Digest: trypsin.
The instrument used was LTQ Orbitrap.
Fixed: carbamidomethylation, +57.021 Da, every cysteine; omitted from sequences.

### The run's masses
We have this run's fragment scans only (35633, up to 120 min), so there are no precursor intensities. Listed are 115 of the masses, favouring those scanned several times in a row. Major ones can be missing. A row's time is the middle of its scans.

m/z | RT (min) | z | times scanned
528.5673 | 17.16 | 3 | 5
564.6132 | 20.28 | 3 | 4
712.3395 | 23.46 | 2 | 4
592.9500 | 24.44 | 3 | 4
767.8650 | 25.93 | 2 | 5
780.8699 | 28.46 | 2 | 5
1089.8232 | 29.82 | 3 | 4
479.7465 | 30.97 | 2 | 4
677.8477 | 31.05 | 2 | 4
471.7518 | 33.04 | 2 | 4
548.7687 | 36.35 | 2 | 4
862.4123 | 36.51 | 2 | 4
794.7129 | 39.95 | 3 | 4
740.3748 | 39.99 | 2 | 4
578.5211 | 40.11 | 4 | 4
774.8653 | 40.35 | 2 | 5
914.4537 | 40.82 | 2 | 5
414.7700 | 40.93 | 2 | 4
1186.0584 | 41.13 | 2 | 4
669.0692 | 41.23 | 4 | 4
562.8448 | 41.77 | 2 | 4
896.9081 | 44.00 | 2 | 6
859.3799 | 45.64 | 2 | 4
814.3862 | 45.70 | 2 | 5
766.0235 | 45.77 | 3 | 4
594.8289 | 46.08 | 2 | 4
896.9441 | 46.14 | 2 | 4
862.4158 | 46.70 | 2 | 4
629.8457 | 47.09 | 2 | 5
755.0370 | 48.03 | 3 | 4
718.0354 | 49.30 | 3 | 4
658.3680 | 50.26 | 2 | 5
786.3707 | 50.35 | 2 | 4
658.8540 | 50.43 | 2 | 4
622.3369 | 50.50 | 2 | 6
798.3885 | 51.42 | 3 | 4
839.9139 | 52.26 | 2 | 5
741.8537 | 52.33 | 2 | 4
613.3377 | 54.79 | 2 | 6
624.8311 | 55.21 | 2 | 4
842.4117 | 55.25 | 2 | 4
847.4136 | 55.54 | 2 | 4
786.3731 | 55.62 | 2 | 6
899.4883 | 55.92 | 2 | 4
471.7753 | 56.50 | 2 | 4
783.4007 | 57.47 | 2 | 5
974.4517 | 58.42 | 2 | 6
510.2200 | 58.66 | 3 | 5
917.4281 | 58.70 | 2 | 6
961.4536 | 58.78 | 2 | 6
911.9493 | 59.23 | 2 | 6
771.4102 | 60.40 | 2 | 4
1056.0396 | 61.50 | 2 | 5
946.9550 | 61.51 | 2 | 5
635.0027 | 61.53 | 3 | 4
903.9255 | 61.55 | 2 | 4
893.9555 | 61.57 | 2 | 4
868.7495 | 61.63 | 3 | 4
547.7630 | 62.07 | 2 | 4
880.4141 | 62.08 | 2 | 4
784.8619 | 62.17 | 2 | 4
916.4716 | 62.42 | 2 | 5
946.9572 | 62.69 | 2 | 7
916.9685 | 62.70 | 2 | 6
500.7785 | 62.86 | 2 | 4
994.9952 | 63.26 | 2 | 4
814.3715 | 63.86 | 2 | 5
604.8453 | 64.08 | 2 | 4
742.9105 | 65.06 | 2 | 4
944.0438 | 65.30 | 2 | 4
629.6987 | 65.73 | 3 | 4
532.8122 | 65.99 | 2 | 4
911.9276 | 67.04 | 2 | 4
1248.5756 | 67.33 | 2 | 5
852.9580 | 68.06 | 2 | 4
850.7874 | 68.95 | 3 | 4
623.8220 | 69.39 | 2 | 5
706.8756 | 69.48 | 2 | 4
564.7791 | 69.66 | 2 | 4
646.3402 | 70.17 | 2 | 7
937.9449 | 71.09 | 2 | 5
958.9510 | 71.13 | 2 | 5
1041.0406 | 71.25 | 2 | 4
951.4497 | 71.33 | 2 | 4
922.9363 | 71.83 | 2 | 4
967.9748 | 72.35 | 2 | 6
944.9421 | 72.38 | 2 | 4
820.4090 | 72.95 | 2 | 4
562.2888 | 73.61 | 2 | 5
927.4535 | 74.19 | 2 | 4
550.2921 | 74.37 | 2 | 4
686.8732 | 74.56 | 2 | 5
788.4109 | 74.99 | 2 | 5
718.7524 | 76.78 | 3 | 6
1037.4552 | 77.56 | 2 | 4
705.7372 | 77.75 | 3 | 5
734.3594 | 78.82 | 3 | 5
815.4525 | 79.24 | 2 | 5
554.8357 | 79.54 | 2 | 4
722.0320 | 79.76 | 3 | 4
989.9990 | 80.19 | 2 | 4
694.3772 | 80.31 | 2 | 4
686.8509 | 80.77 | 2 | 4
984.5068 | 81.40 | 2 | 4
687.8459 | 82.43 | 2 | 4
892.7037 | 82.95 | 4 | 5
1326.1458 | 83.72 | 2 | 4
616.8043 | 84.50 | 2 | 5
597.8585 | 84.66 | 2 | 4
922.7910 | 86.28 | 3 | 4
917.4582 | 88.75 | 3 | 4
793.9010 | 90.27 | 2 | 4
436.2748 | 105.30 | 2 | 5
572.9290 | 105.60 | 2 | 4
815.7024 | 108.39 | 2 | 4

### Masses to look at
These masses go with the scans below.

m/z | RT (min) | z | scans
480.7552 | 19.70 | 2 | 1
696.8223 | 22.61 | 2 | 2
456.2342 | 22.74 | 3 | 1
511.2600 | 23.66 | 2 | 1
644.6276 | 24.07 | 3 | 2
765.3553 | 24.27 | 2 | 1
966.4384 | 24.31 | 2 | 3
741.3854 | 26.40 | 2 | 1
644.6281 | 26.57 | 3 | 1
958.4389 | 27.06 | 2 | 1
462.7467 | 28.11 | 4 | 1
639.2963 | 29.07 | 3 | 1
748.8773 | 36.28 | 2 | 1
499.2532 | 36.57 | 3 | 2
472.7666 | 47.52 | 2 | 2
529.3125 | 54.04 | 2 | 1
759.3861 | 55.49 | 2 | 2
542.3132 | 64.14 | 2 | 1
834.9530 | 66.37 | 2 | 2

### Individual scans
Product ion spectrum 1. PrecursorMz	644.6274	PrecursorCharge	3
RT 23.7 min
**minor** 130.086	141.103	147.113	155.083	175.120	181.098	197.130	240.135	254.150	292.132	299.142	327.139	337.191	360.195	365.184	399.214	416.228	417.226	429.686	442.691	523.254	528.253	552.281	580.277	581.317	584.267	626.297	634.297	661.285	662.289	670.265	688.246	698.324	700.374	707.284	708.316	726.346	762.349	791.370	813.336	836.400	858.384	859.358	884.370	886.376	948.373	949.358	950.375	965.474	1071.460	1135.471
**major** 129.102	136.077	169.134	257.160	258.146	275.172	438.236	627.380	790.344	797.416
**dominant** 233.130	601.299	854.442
Possible sequences:
1. M(+15.99)IERDECQGPVYYQK, 99%
Marked peaks: 854.442: y7+, 601.299: y4+, 233.130: a2+, 438.236: y3+, 797.416: y6+, 136.077: imm Y, 790.344: b6+, 258.146: y2-NH3+, 257.160: y2-H2O+, 275.172: y2+, 129.102: y1-H2O+, 197.130: b2-CH4SO+, 950.375: b7+, 147.113: y1+, 1071.460: b9-CH4SO+, 884.370: b14-H2O++, 360.195: int(PVY), 700.374: y5+, 965.474: y8-NH3+, 254.150: int(GPV), 292.132: int(YQ), 528.253: b4-H2O+, 726.346: b6-CH4SO+, 399.214: y6++, 584.267: y4-NH3+, 886.376: b7-CH4SO+, 155.083: int(GP), 130.086: y1-NH3+, 762.349: a6+, 523.254: int(PVYY)

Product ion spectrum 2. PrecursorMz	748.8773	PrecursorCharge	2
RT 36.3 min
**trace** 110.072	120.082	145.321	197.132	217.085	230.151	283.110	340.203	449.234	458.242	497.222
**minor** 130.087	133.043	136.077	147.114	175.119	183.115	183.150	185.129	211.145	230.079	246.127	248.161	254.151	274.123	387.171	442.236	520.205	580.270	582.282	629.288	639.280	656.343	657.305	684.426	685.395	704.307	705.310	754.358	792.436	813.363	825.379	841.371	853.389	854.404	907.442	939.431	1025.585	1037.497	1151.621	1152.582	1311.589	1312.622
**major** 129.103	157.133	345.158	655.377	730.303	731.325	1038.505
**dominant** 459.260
Possible sequences:
1. AICIMDHPVPNTK isolated at M+1, 99%
Marked peaks: 459.260: y4+, 129.103: y1-H2O+, 345.158: b3+, 157.133: a2+, 1038.505: y9+, 655.377: y6+, 133.043: imm C(cam), 841.371: b7+, 248.161: y2+, 792.436: y7+, 185.129: b2+, 147.114: y1+, 1037.497: b9+, 705.310: b6+ isotope, 704.307: b6+, 130.087: y1-NH3+, 442.236: y4-NH3+, 230.151: y2-H2O+, 110.072: imm H, 458.242: b4+

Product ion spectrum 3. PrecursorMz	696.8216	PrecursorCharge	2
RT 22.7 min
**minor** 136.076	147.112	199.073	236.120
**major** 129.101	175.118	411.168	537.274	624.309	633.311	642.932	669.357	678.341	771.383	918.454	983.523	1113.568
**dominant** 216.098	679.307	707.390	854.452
Possible sequences:
1. TNEEFFSSM(+15.99)KR isolated at M+1, 99%
Marked peaks: 216.098: b2+, 854.452: y7-CH4SO+, 918.454: y7+, 771.383: y6+, 175.118: y1+, 537.274: y4+, 624.309: y5+, 199.073: b2-NH3+

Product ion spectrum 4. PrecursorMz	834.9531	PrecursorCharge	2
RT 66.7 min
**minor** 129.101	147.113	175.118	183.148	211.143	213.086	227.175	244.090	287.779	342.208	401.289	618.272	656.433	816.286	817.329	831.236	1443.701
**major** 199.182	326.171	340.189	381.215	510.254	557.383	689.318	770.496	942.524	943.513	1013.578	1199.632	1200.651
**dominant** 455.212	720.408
Possible sequences:
1. LLDQGEAGDNVGVLLR, 99%
Marked peaks: 1199.632: y12+, 942.524: y9+, 1013.578: y10+, 199.182: a2+, 510.254: b5-NH3+, 557.383: y5+, 770.496: y7+, 175.118: y1+, 342.208: b3+, 656.433: y6+, 401.289: y3+, 227.175: b2+

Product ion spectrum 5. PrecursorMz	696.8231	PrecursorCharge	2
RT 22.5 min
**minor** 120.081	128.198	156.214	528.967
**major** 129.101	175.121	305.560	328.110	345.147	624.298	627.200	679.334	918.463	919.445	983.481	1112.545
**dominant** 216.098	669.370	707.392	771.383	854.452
Possible sequences:
1. TNEEFFSSM(+15.99)KR isolated at M+1, 99%
Marked peaks: 216.098: b2+, 771.383: y6+, 707.392: y6-CH4SO+, 918.463: y7+, 175.121: y1+, 328.110: b3-NH3+, 1112.545: y9-CH4SO+, 345.147: b3+, 120.081: imm F

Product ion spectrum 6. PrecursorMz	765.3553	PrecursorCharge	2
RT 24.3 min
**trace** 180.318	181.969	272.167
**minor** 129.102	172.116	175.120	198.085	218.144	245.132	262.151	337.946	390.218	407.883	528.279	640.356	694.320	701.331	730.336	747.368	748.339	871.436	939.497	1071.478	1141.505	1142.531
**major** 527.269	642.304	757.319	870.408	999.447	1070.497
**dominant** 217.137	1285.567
Possible sequences:
1. MIGSAAEIDDHTNR, 99%
Marked peaks: 217.137: a2+, 1285.567: y12+, 527.269: y4+, 1070.497: y9+, 999.447: y8+, 642.304: y5+, 870.408: y7+, 757.319: y6+, 1141.505: y10+, 245.132: b2+, 175.120: y1+

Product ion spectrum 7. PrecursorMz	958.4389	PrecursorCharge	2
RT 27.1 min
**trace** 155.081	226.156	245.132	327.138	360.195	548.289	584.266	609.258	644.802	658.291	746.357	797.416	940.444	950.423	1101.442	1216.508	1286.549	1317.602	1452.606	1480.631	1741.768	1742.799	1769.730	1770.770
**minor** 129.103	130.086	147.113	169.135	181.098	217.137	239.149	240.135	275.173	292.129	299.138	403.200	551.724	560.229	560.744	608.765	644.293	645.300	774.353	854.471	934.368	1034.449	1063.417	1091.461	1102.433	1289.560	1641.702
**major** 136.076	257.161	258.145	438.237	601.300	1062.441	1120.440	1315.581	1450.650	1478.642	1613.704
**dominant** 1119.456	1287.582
Relative to scan 1, the neutral mass is about 16.00 Da lighter. Recurring here: scan 1's y1+, y2+, y3+, y4+ and y6+. Shifted by that mass: scan 1's b6+ to 774.353, b7+ to 934.368.
Possible sequences:
1. MIERDECQGPVYYQK, 99%
Marked peaks: 1287.582: a11+, 1119.456: b9+, 136.076: imm Y, 1450.650: a12+, 1315.581: b11+, 258.145: y2-NH3+, 1478.642: b12+, 1613.704: a13+, 1062.441: b8+, 601.300: y4+, 438.237: y3+, 257.161: y2-H2O+, 217.137: a2+, 275.173: y2+, 774.353: b6+, 560.229: b9++, 292.129: int(YQ), 129.103: y1-H2O+, 645.300: b5+, 934.368: b7+, 147.113: y1+, 1641.702: b13+, 1091.461: a9+, 1102.433: b9-NH3+, 130.086: y1-NH3+, 551.724: b9-NH3++, 608.765: b10++, 1216.508: b10+, 797.416: y6+, 1741.768: a14+, 658.291: b11++, 360.195: int(PVY), 584.266: y4-NH3+, 245.132: b2+, 155.081: int(GP), 1769.730: b14+, 1101.442: b9-H2O+

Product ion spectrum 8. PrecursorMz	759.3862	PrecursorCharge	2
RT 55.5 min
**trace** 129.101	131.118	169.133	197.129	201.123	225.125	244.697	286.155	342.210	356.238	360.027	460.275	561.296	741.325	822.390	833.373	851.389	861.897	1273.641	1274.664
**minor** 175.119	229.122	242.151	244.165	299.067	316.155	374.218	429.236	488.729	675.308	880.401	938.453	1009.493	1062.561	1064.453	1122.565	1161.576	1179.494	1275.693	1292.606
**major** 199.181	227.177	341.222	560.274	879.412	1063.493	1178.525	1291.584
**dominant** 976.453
Possible sequences:
1. ILIDSPGFDADAQR, 99%
Marked peaks: 976.453: y9+, 1063.493: y10+, 199.181: a2+, 1178.525: y11+, 227.177: b2+, 1291.584: y12+, 560.274: y5+, 879.412: y8+, 374.218: y3+, 488.729: y9++, 675.308: y6+, 175.119: y1+, 229.122: int(ID), 429.236: int(LIDS), 822.390: y7+, 286.155: y2-NH3+, 201.123: int(ID-CO)

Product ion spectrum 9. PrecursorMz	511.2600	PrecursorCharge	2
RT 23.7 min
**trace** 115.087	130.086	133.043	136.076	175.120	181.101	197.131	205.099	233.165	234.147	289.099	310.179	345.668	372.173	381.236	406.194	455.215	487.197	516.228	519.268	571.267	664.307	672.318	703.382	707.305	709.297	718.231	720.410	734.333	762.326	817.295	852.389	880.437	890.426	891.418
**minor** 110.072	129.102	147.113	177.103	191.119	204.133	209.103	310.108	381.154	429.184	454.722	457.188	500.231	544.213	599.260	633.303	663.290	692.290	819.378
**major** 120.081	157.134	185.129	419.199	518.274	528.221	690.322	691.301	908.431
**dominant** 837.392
Possible sequences:
1. LAFGDHAYK, 99%
Marked peaks: 837.392: y7+, 157.134: a2+, 690.322: y6+, 908.431: y8+, 120.081: imm F, 185.129: b2+, 518.274: y4+, 419.199: y7++, 381.154: int(GDHA), 129.102: y1-H2O+, 177.103: int(FG-CO), 147.113: y1+, 457.188: int(FGDH), 454.722: y8++, 110.072: imm H, 209.103: int(HA), 633.303: y5+, 819.378: y7-H2O+, 310.179: y2+, 130.086: y1-NH3+, 136.076: imm Y, 890.426: y8-H2O+, 672.318: y6-H2O+, 205.099: int(FG), 487.197: int(DHAY), 345.668: y6++

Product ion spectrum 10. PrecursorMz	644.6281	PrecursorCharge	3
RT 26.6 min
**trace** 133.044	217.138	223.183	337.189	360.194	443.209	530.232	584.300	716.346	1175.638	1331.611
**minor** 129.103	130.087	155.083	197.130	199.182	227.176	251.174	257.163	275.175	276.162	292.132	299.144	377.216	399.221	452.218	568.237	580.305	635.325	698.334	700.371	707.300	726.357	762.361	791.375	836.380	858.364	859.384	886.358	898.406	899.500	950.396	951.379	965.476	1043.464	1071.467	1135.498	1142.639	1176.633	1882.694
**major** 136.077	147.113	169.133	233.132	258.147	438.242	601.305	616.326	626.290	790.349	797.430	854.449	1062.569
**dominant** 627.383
The same precursor as scan 1, but 3 min later. The peaks in common include that scan's y1+, y2+, y3+, y4+, y5+, y6+, y6++ and y7+.
Possible sequences:
1. M(+15.99)IERDECQGPVYYQK, 99%
Marked peaks: 601.305: y4+, 797.430: y6+, 854.449: y7+, 438.242: y3+, 233.132: a2+, 136.077: imm Y, 790.349: b6+, 258.147: y2-NH3+, 147.113: y1+, 129.103: y1-H2O+, 1071.467: b9-CH4SO+, 275.175: y2+, 700.371: y5+, 950.396: b7+, 257.163: y2-H2O+, 836.380: y13++, 399.221: y6++, 130.087: y1-NH3+, 965.476: y8-NH3+, 197.130: b2-CH4SO+, 568.237: b9++, 360.194: int(PVY), 133.044: imm C(cam)

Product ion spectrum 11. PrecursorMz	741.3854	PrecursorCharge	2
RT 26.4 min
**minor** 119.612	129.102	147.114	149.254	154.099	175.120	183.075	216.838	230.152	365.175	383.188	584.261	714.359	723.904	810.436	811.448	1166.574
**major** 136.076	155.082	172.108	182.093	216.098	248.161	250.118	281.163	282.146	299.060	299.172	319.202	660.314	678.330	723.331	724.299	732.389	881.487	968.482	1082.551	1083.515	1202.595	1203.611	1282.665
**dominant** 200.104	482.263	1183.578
Possible sequences:
1. QAVTNSANTLYATK, 99%
Marked peaks: 200.104: b2+, 482.263: y4+, 172.108: a2+, 299.172: b3+, 881.487: y8+, 1082.551: y10+, 182.093: b2-H2O+, 319.202: y3+, 248.161: y2+, 282.146: b3-NH3+, 216.098: int(TN), 1282.665: y12+, 136.076: imm Y, 281.163: b3-H2O+, 732.389: parent-H2O++, 147.114: y1+, 383.188: b4-NH3+, 129.102: y1-H2O+, 810.436: y7+, 1166.574: y11-NH3+, 230.152: y2-H2O+, 584.261: b6-NH3+, 183.075: b2-NH3+

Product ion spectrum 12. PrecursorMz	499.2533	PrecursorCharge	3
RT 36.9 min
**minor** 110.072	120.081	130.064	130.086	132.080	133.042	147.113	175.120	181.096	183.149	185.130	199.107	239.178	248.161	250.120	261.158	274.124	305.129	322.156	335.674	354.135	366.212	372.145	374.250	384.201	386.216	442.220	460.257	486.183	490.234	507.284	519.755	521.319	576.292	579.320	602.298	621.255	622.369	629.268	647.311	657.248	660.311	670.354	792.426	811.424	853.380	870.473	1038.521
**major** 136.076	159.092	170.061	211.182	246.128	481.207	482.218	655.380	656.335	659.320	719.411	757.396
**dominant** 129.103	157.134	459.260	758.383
Possible sequences:
1. AICIMDHPVPNTK, 99%
Marked peaks: 157.134: a2+, 459.260: y4+, 129.103: y1-H2O+, 655.380: y6+, 147.113: y1+, 792.426: y7+, 185.130: b2+, 110.072: imm H, 1038.521: y9+, 519.755: y9++, 576.292: y10++, 133.042: imm C(cam), 647.311: y11-H2O++, 130.086: y1-NH3+, 248.161: y2+

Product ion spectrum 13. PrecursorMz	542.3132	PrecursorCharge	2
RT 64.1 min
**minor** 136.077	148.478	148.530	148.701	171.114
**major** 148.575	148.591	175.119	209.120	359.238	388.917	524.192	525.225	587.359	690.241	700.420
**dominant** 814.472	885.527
Possible sequences:
1. TPANLLDALR, 90%
Marked peaks: 814.472: y7+, 885.527: y8+, 587.359: y5+, 359.238: y3+, 175.119: y1+, 171.114: a2+

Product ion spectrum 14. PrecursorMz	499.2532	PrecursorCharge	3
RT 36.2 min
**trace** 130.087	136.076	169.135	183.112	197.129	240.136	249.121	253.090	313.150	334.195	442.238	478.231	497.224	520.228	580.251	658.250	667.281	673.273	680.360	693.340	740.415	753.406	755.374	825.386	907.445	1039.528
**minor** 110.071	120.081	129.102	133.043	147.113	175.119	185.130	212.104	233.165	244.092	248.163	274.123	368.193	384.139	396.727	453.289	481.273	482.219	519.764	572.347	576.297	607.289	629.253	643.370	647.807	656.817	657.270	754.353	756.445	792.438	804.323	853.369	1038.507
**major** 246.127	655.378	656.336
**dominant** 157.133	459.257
Same precursor as scan 12. The peaks in common include scan 12's y1+, y2+, y4+, y6+, y7+, y9+, y9++ and y10++.
Possible sequences:
1. AICIMDHPVPNTK, 99%
Marked peaks: 157.133: a2+, 459.257: y4+, 655.378: y6+, 129.102: y1-H2O+, 147.113: y1+, 1038.507: y9+, 133.043: imm C(cam), 110.071: imm H, 576.297: y10++, 519.764: y9++, 185.130: b2+, 396.727: y7++, 647.807: y11-NH3++, 792.438: y7+, 248.163: y2+, 907.445: y8+, 313.150: int(PNT), 442.238: y4-NH3+, 130.087: y1-NH3+

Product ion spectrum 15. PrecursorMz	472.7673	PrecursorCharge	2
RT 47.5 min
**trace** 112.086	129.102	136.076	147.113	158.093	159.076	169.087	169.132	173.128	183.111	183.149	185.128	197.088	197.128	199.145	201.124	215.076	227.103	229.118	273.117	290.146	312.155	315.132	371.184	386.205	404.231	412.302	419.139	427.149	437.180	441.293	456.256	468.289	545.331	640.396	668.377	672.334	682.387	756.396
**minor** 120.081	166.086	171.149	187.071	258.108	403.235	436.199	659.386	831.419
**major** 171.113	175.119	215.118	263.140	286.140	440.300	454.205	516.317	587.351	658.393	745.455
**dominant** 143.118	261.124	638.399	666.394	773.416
Possible sequences:
1. GLDAALLDR isolated at M+1, 99%
Marked peaks: 143.118: a2+, 773.416: y7+, 175.119: y1+, 658.393: y6+, 587.351: y5+, 516.317: y4+, 171.113: b2+, 286.140: b3+, 403.235: y3+, 258.108: int(DAA), 290.146: y2+, 386.205: y3-NH3+, 756.396: y7-NH3+, 158.093: y1-NH3+, 273.117: y2-NH3+, 112.086: imm R-NH3

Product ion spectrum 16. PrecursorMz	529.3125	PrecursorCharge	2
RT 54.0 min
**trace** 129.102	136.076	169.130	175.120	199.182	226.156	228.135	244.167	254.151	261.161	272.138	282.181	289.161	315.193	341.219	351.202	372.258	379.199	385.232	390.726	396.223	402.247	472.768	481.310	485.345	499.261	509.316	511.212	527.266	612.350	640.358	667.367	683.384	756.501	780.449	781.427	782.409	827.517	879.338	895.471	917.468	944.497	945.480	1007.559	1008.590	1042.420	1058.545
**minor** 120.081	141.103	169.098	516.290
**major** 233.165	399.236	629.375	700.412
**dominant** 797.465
Possible sequences:
1. IFPAININR, 99%
Marked peaks: 797.465: y7+, 700.412: y6+, 629.375: y5+, 399.236: y7++, 233.165: a2+, 516.290: y4+, 169.098: int(PA), 120.081: imm F, 141.103: int(PA-CO), 261.161: b2+, 402.247: y3+, 282.181: int(PAI), 175.120: y1+, 396.223: int(PAIN), 289.161: y2+, 341.219: int(INI), 499.261: y4-NH3+, 272.138: y2-NH3+, 390.726: y7-NH3++, 228.135: int(IN), 683.384: y6-NH3+, 612.350: y5-NH3+, 472.768: y8++, 315.193: y5++

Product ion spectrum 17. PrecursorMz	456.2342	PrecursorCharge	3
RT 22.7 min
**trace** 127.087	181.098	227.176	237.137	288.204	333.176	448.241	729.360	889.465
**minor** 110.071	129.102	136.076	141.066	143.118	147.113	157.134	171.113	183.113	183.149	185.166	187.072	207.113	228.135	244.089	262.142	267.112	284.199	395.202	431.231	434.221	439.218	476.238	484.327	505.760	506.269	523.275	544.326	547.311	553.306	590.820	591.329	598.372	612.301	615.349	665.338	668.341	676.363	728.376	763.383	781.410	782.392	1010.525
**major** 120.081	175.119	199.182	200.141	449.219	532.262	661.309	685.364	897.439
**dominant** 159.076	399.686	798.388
Possible sequences:
1. DAGILVHEHGYR, 99%
Marked peaks: 159.076: a2+, 399.686: y6++, 532.262: y4+, 661.309: y5+, 175.119: y1+, 897.439: y7+, 449.219: y7++, 187.072: b2+, 110.071: imm H, 136.076: imm Y, 505.760: y8++, 244.089: b3+, 395.202: y3+, 284.199: int(GIL), 1010.525: y8+, 590.820: y10++, 553.306: y9-H2O++

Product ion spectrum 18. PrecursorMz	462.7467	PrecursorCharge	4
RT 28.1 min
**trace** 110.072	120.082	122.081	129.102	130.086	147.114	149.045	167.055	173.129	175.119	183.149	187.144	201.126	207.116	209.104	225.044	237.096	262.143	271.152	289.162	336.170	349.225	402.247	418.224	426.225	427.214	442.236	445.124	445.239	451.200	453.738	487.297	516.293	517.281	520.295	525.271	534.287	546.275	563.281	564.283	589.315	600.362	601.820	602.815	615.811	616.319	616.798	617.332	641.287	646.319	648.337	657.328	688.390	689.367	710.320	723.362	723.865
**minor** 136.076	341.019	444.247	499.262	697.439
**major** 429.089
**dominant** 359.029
Possible sequences:
1. RNLDVERPSYTNLNR isolated at M+1, 99%
Marked peaks: 136.076: imm Y, 499.262: b4+, 175.119: y1+, 564.283: y14+++, 534.287: b9++, 516.293: y4+, 402.247: y3+, 525.271: b9-H2O++, 442.236: b7++, 271.152: b2+, 616.319: y10-H2O++, 289.162: y2+, 657.328: b11-H2O++, 617.332: y5+, 616.798: y10-NH3++, 723.865: y12-NH3++, 615.811: b10++, 723.362: b12++

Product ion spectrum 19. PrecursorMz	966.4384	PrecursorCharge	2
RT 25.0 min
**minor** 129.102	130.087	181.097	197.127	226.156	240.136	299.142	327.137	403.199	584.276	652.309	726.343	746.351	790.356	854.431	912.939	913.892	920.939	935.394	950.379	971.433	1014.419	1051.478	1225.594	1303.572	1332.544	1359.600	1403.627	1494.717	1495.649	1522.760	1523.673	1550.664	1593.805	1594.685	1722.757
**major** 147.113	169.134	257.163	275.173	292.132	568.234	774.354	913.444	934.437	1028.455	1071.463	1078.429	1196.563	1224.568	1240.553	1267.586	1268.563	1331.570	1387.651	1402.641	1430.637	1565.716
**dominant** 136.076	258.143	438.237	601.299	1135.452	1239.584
The same neutral mass as scan 10, in a different charge state, but 2 min earlier. Recurring here: scan 10's b7+, b9++, y1+, y2+, y3+, y4+ and y7+.
Possible sequences:
1. M(+15.99)IERDECQGPVYYQK, 99%
Marked peaks: 258.143: y2-NH3+, 136.076: imm Y, 1135.452: b9+, 438.237: y3+, 601.299: y4+, 934.437: parent-CH4SO++, 1331.570: b11+, 257.163: y2-H2O+, 275.173: y2+, 568.234: b9++, 1430.637: b12-CH4SO+, 1078.429: b8+, 147.113: y1+, 1303.572: a11+, 854.431: y7+, 129.102: y1-H2O+, 726.343: b6-CH4SO+, 130.087: y1-NH3+, 197.127: b2-CH4SO+, 950.379: b7+, 584.276: y4-NH3+

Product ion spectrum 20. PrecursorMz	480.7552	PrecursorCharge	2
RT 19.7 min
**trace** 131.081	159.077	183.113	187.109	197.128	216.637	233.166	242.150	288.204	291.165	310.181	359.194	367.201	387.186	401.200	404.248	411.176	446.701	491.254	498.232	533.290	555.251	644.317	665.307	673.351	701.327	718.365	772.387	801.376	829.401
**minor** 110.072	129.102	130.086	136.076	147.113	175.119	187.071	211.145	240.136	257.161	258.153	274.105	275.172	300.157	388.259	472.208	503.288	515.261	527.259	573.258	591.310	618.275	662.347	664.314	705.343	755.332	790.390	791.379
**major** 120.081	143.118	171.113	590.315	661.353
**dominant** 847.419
Possible sequences:
1. LGEASDLQK, 99%
Marked peaks: 847.419: y8+, 661.353: y6+, 143.118: a2+, 171.113: b2+, 590.315: y5+, 790.390: y7+, 129.102: y1-H2O+, 275.172: y2+, 147.113: y1+, 388.259: y3+, 257.161: y2-H2O+, 503.288: y4+, 187.071: int(GE), 300.157: b3+, 573.258: b6+, 130.086: y1-NH3+, 274.105: int(ASD), 829.401: y8-H2O+, 772.387: y7-H2O+, 387.186: y7-NH3++, 159.077: int(AS), 131.081: int(AS-CO), 242.150: int(LQ), 555.251: b6-H2O+

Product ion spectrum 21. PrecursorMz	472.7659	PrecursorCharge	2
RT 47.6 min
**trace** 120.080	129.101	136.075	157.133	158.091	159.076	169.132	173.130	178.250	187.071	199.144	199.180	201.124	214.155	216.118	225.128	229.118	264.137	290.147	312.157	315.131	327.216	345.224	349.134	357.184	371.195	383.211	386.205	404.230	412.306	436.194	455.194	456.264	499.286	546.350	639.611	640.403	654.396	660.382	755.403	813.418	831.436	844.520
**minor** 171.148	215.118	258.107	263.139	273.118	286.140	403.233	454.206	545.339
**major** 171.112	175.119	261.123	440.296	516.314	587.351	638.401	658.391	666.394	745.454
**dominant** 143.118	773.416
Possible sequences:
1. GLDAALLDR isolated at M+1, 99%
Marked peaks: 773.416: y7+, 143.118: a2+, 587.351: y5+, 175.119: y1+, 658.391: y6+, 516.314: y4+, 171.112: b2+, 286.140: b3+, 403.233: y3+, 258.107: int(DAA), 273.118: y2-NH3+, 386.205: y3-NH3+, 159.076: int(DA-CO), 187.071: int(DA), 229.118: int(LD), 290.147: y2+, 158.091: y1-NH3+, 755.403: y7-H2O+, 201.124: int(LD-CO), 371.195: int(LDAA), 499.286: y4-NH3+

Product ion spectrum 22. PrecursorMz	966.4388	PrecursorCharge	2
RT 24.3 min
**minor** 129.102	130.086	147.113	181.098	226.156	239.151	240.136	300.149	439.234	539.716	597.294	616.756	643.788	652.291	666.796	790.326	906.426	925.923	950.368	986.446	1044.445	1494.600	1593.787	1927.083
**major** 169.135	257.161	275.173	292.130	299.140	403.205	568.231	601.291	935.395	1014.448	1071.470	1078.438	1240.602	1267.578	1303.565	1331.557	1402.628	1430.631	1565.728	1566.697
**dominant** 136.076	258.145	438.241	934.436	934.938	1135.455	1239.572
The same neutral mass as scan 10, in a different charge state, but 2 min earlier. Shared peaks include that scan's b9++, y1+, y2+, y3+ and y4+.
Possible sequences:
1. M(+15.99)IERDECQGPVYYQK, 99%
Marked peaks: 1135.455: b9+, 934.938: parent-CH4SO++ isotope, 258.145: y2-NH3+, 438.241: y3+, 136.076: imm Y, 934.436: parent-CH4SO++, 601.291: y4+, 1430.631: b12-CH4SO+, 1267.578: b11-CH4SO+, 1331.557: b11+, 275.173: y2+, 1078.438: b8+, 568.231: b9++, 257.161: y2-H2O+, 147.113: y1+, 616.756: b10++, 129.102: y1-H2O+, 539.716: b8++, 950.368: b7+, 790.326: b6+, 130.086: y1-NH3+

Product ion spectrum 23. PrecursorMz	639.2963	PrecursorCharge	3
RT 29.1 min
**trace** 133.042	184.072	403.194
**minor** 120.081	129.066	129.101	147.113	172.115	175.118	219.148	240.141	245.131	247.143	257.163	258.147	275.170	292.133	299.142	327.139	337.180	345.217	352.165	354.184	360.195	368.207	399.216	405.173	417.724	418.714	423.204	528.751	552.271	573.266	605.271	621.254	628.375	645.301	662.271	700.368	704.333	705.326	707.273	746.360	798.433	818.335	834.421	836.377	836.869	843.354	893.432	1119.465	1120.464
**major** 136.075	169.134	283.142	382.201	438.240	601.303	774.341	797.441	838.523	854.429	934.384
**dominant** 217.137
Same neutral mass as scan 7, in a different charge state, but 2 min later. Recurring here: scan 7's b5+, b6+, b7+, b9+, y1+, y2+, y3+ and y4+.
Possible sequences:
1. MIERDECQGPVYYQK, 99%
Marked peaks: 217.137: a2+, 601.303: y4+, 136.075: imm Y, 774.341: b6+, 854.429: y7+, 438.240: y3+, 934.384: b7+, 283.142: int(QGP), 258.147: y2-NH3+, 1120.464: b9+ isotope, 1119.465: b9+, 147.113: y1+, 275.170: y2+, 836.377: y13++, 129.101: y1-H2O+, 257.163: y2-H2O+, 700.368: y5+, 645.301: b5+, 360.195: int(PVY), 399.216: y6++, 245.131: b2+, 133.042: imm C(cam)

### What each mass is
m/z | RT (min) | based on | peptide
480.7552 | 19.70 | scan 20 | LGEASDLQK
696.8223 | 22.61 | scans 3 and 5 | TNEEFFSSM(+15.99)KR isolated at M+1
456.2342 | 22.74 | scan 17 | DAGILVHEHGYR
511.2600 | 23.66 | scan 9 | LAFGDHAYK
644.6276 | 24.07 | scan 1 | M(+15.99)IERDECQGPVYYQK
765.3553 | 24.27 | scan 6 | MIGSAAEIDDHTNR
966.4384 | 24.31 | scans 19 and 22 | M(+15.99)IERDECQGPVYYQK
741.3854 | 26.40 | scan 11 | QAVTNSANTLYATK
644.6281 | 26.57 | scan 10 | M(+15.99)IERDECQGPVYYQK
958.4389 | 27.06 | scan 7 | MIERDECQGPVYYQK
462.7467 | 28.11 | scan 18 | RNLDVERPSYTNLNR isolated at M+1
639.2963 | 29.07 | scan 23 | MIERDECQGPVYYQK
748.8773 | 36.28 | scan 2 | AICIMDHPVPNTK isolated at M+1
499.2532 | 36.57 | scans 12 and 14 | AICIMDHPVPNTK
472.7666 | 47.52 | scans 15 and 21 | GLDAALLDR isolated at M+1
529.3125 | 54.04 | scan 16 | IFPAININR
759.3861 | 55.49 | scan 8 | ILIDSPGFDADAQR
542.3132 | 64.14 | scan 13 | TPANLLDALR
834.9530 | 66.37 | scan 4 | LLDQGEAGDNVGVLLR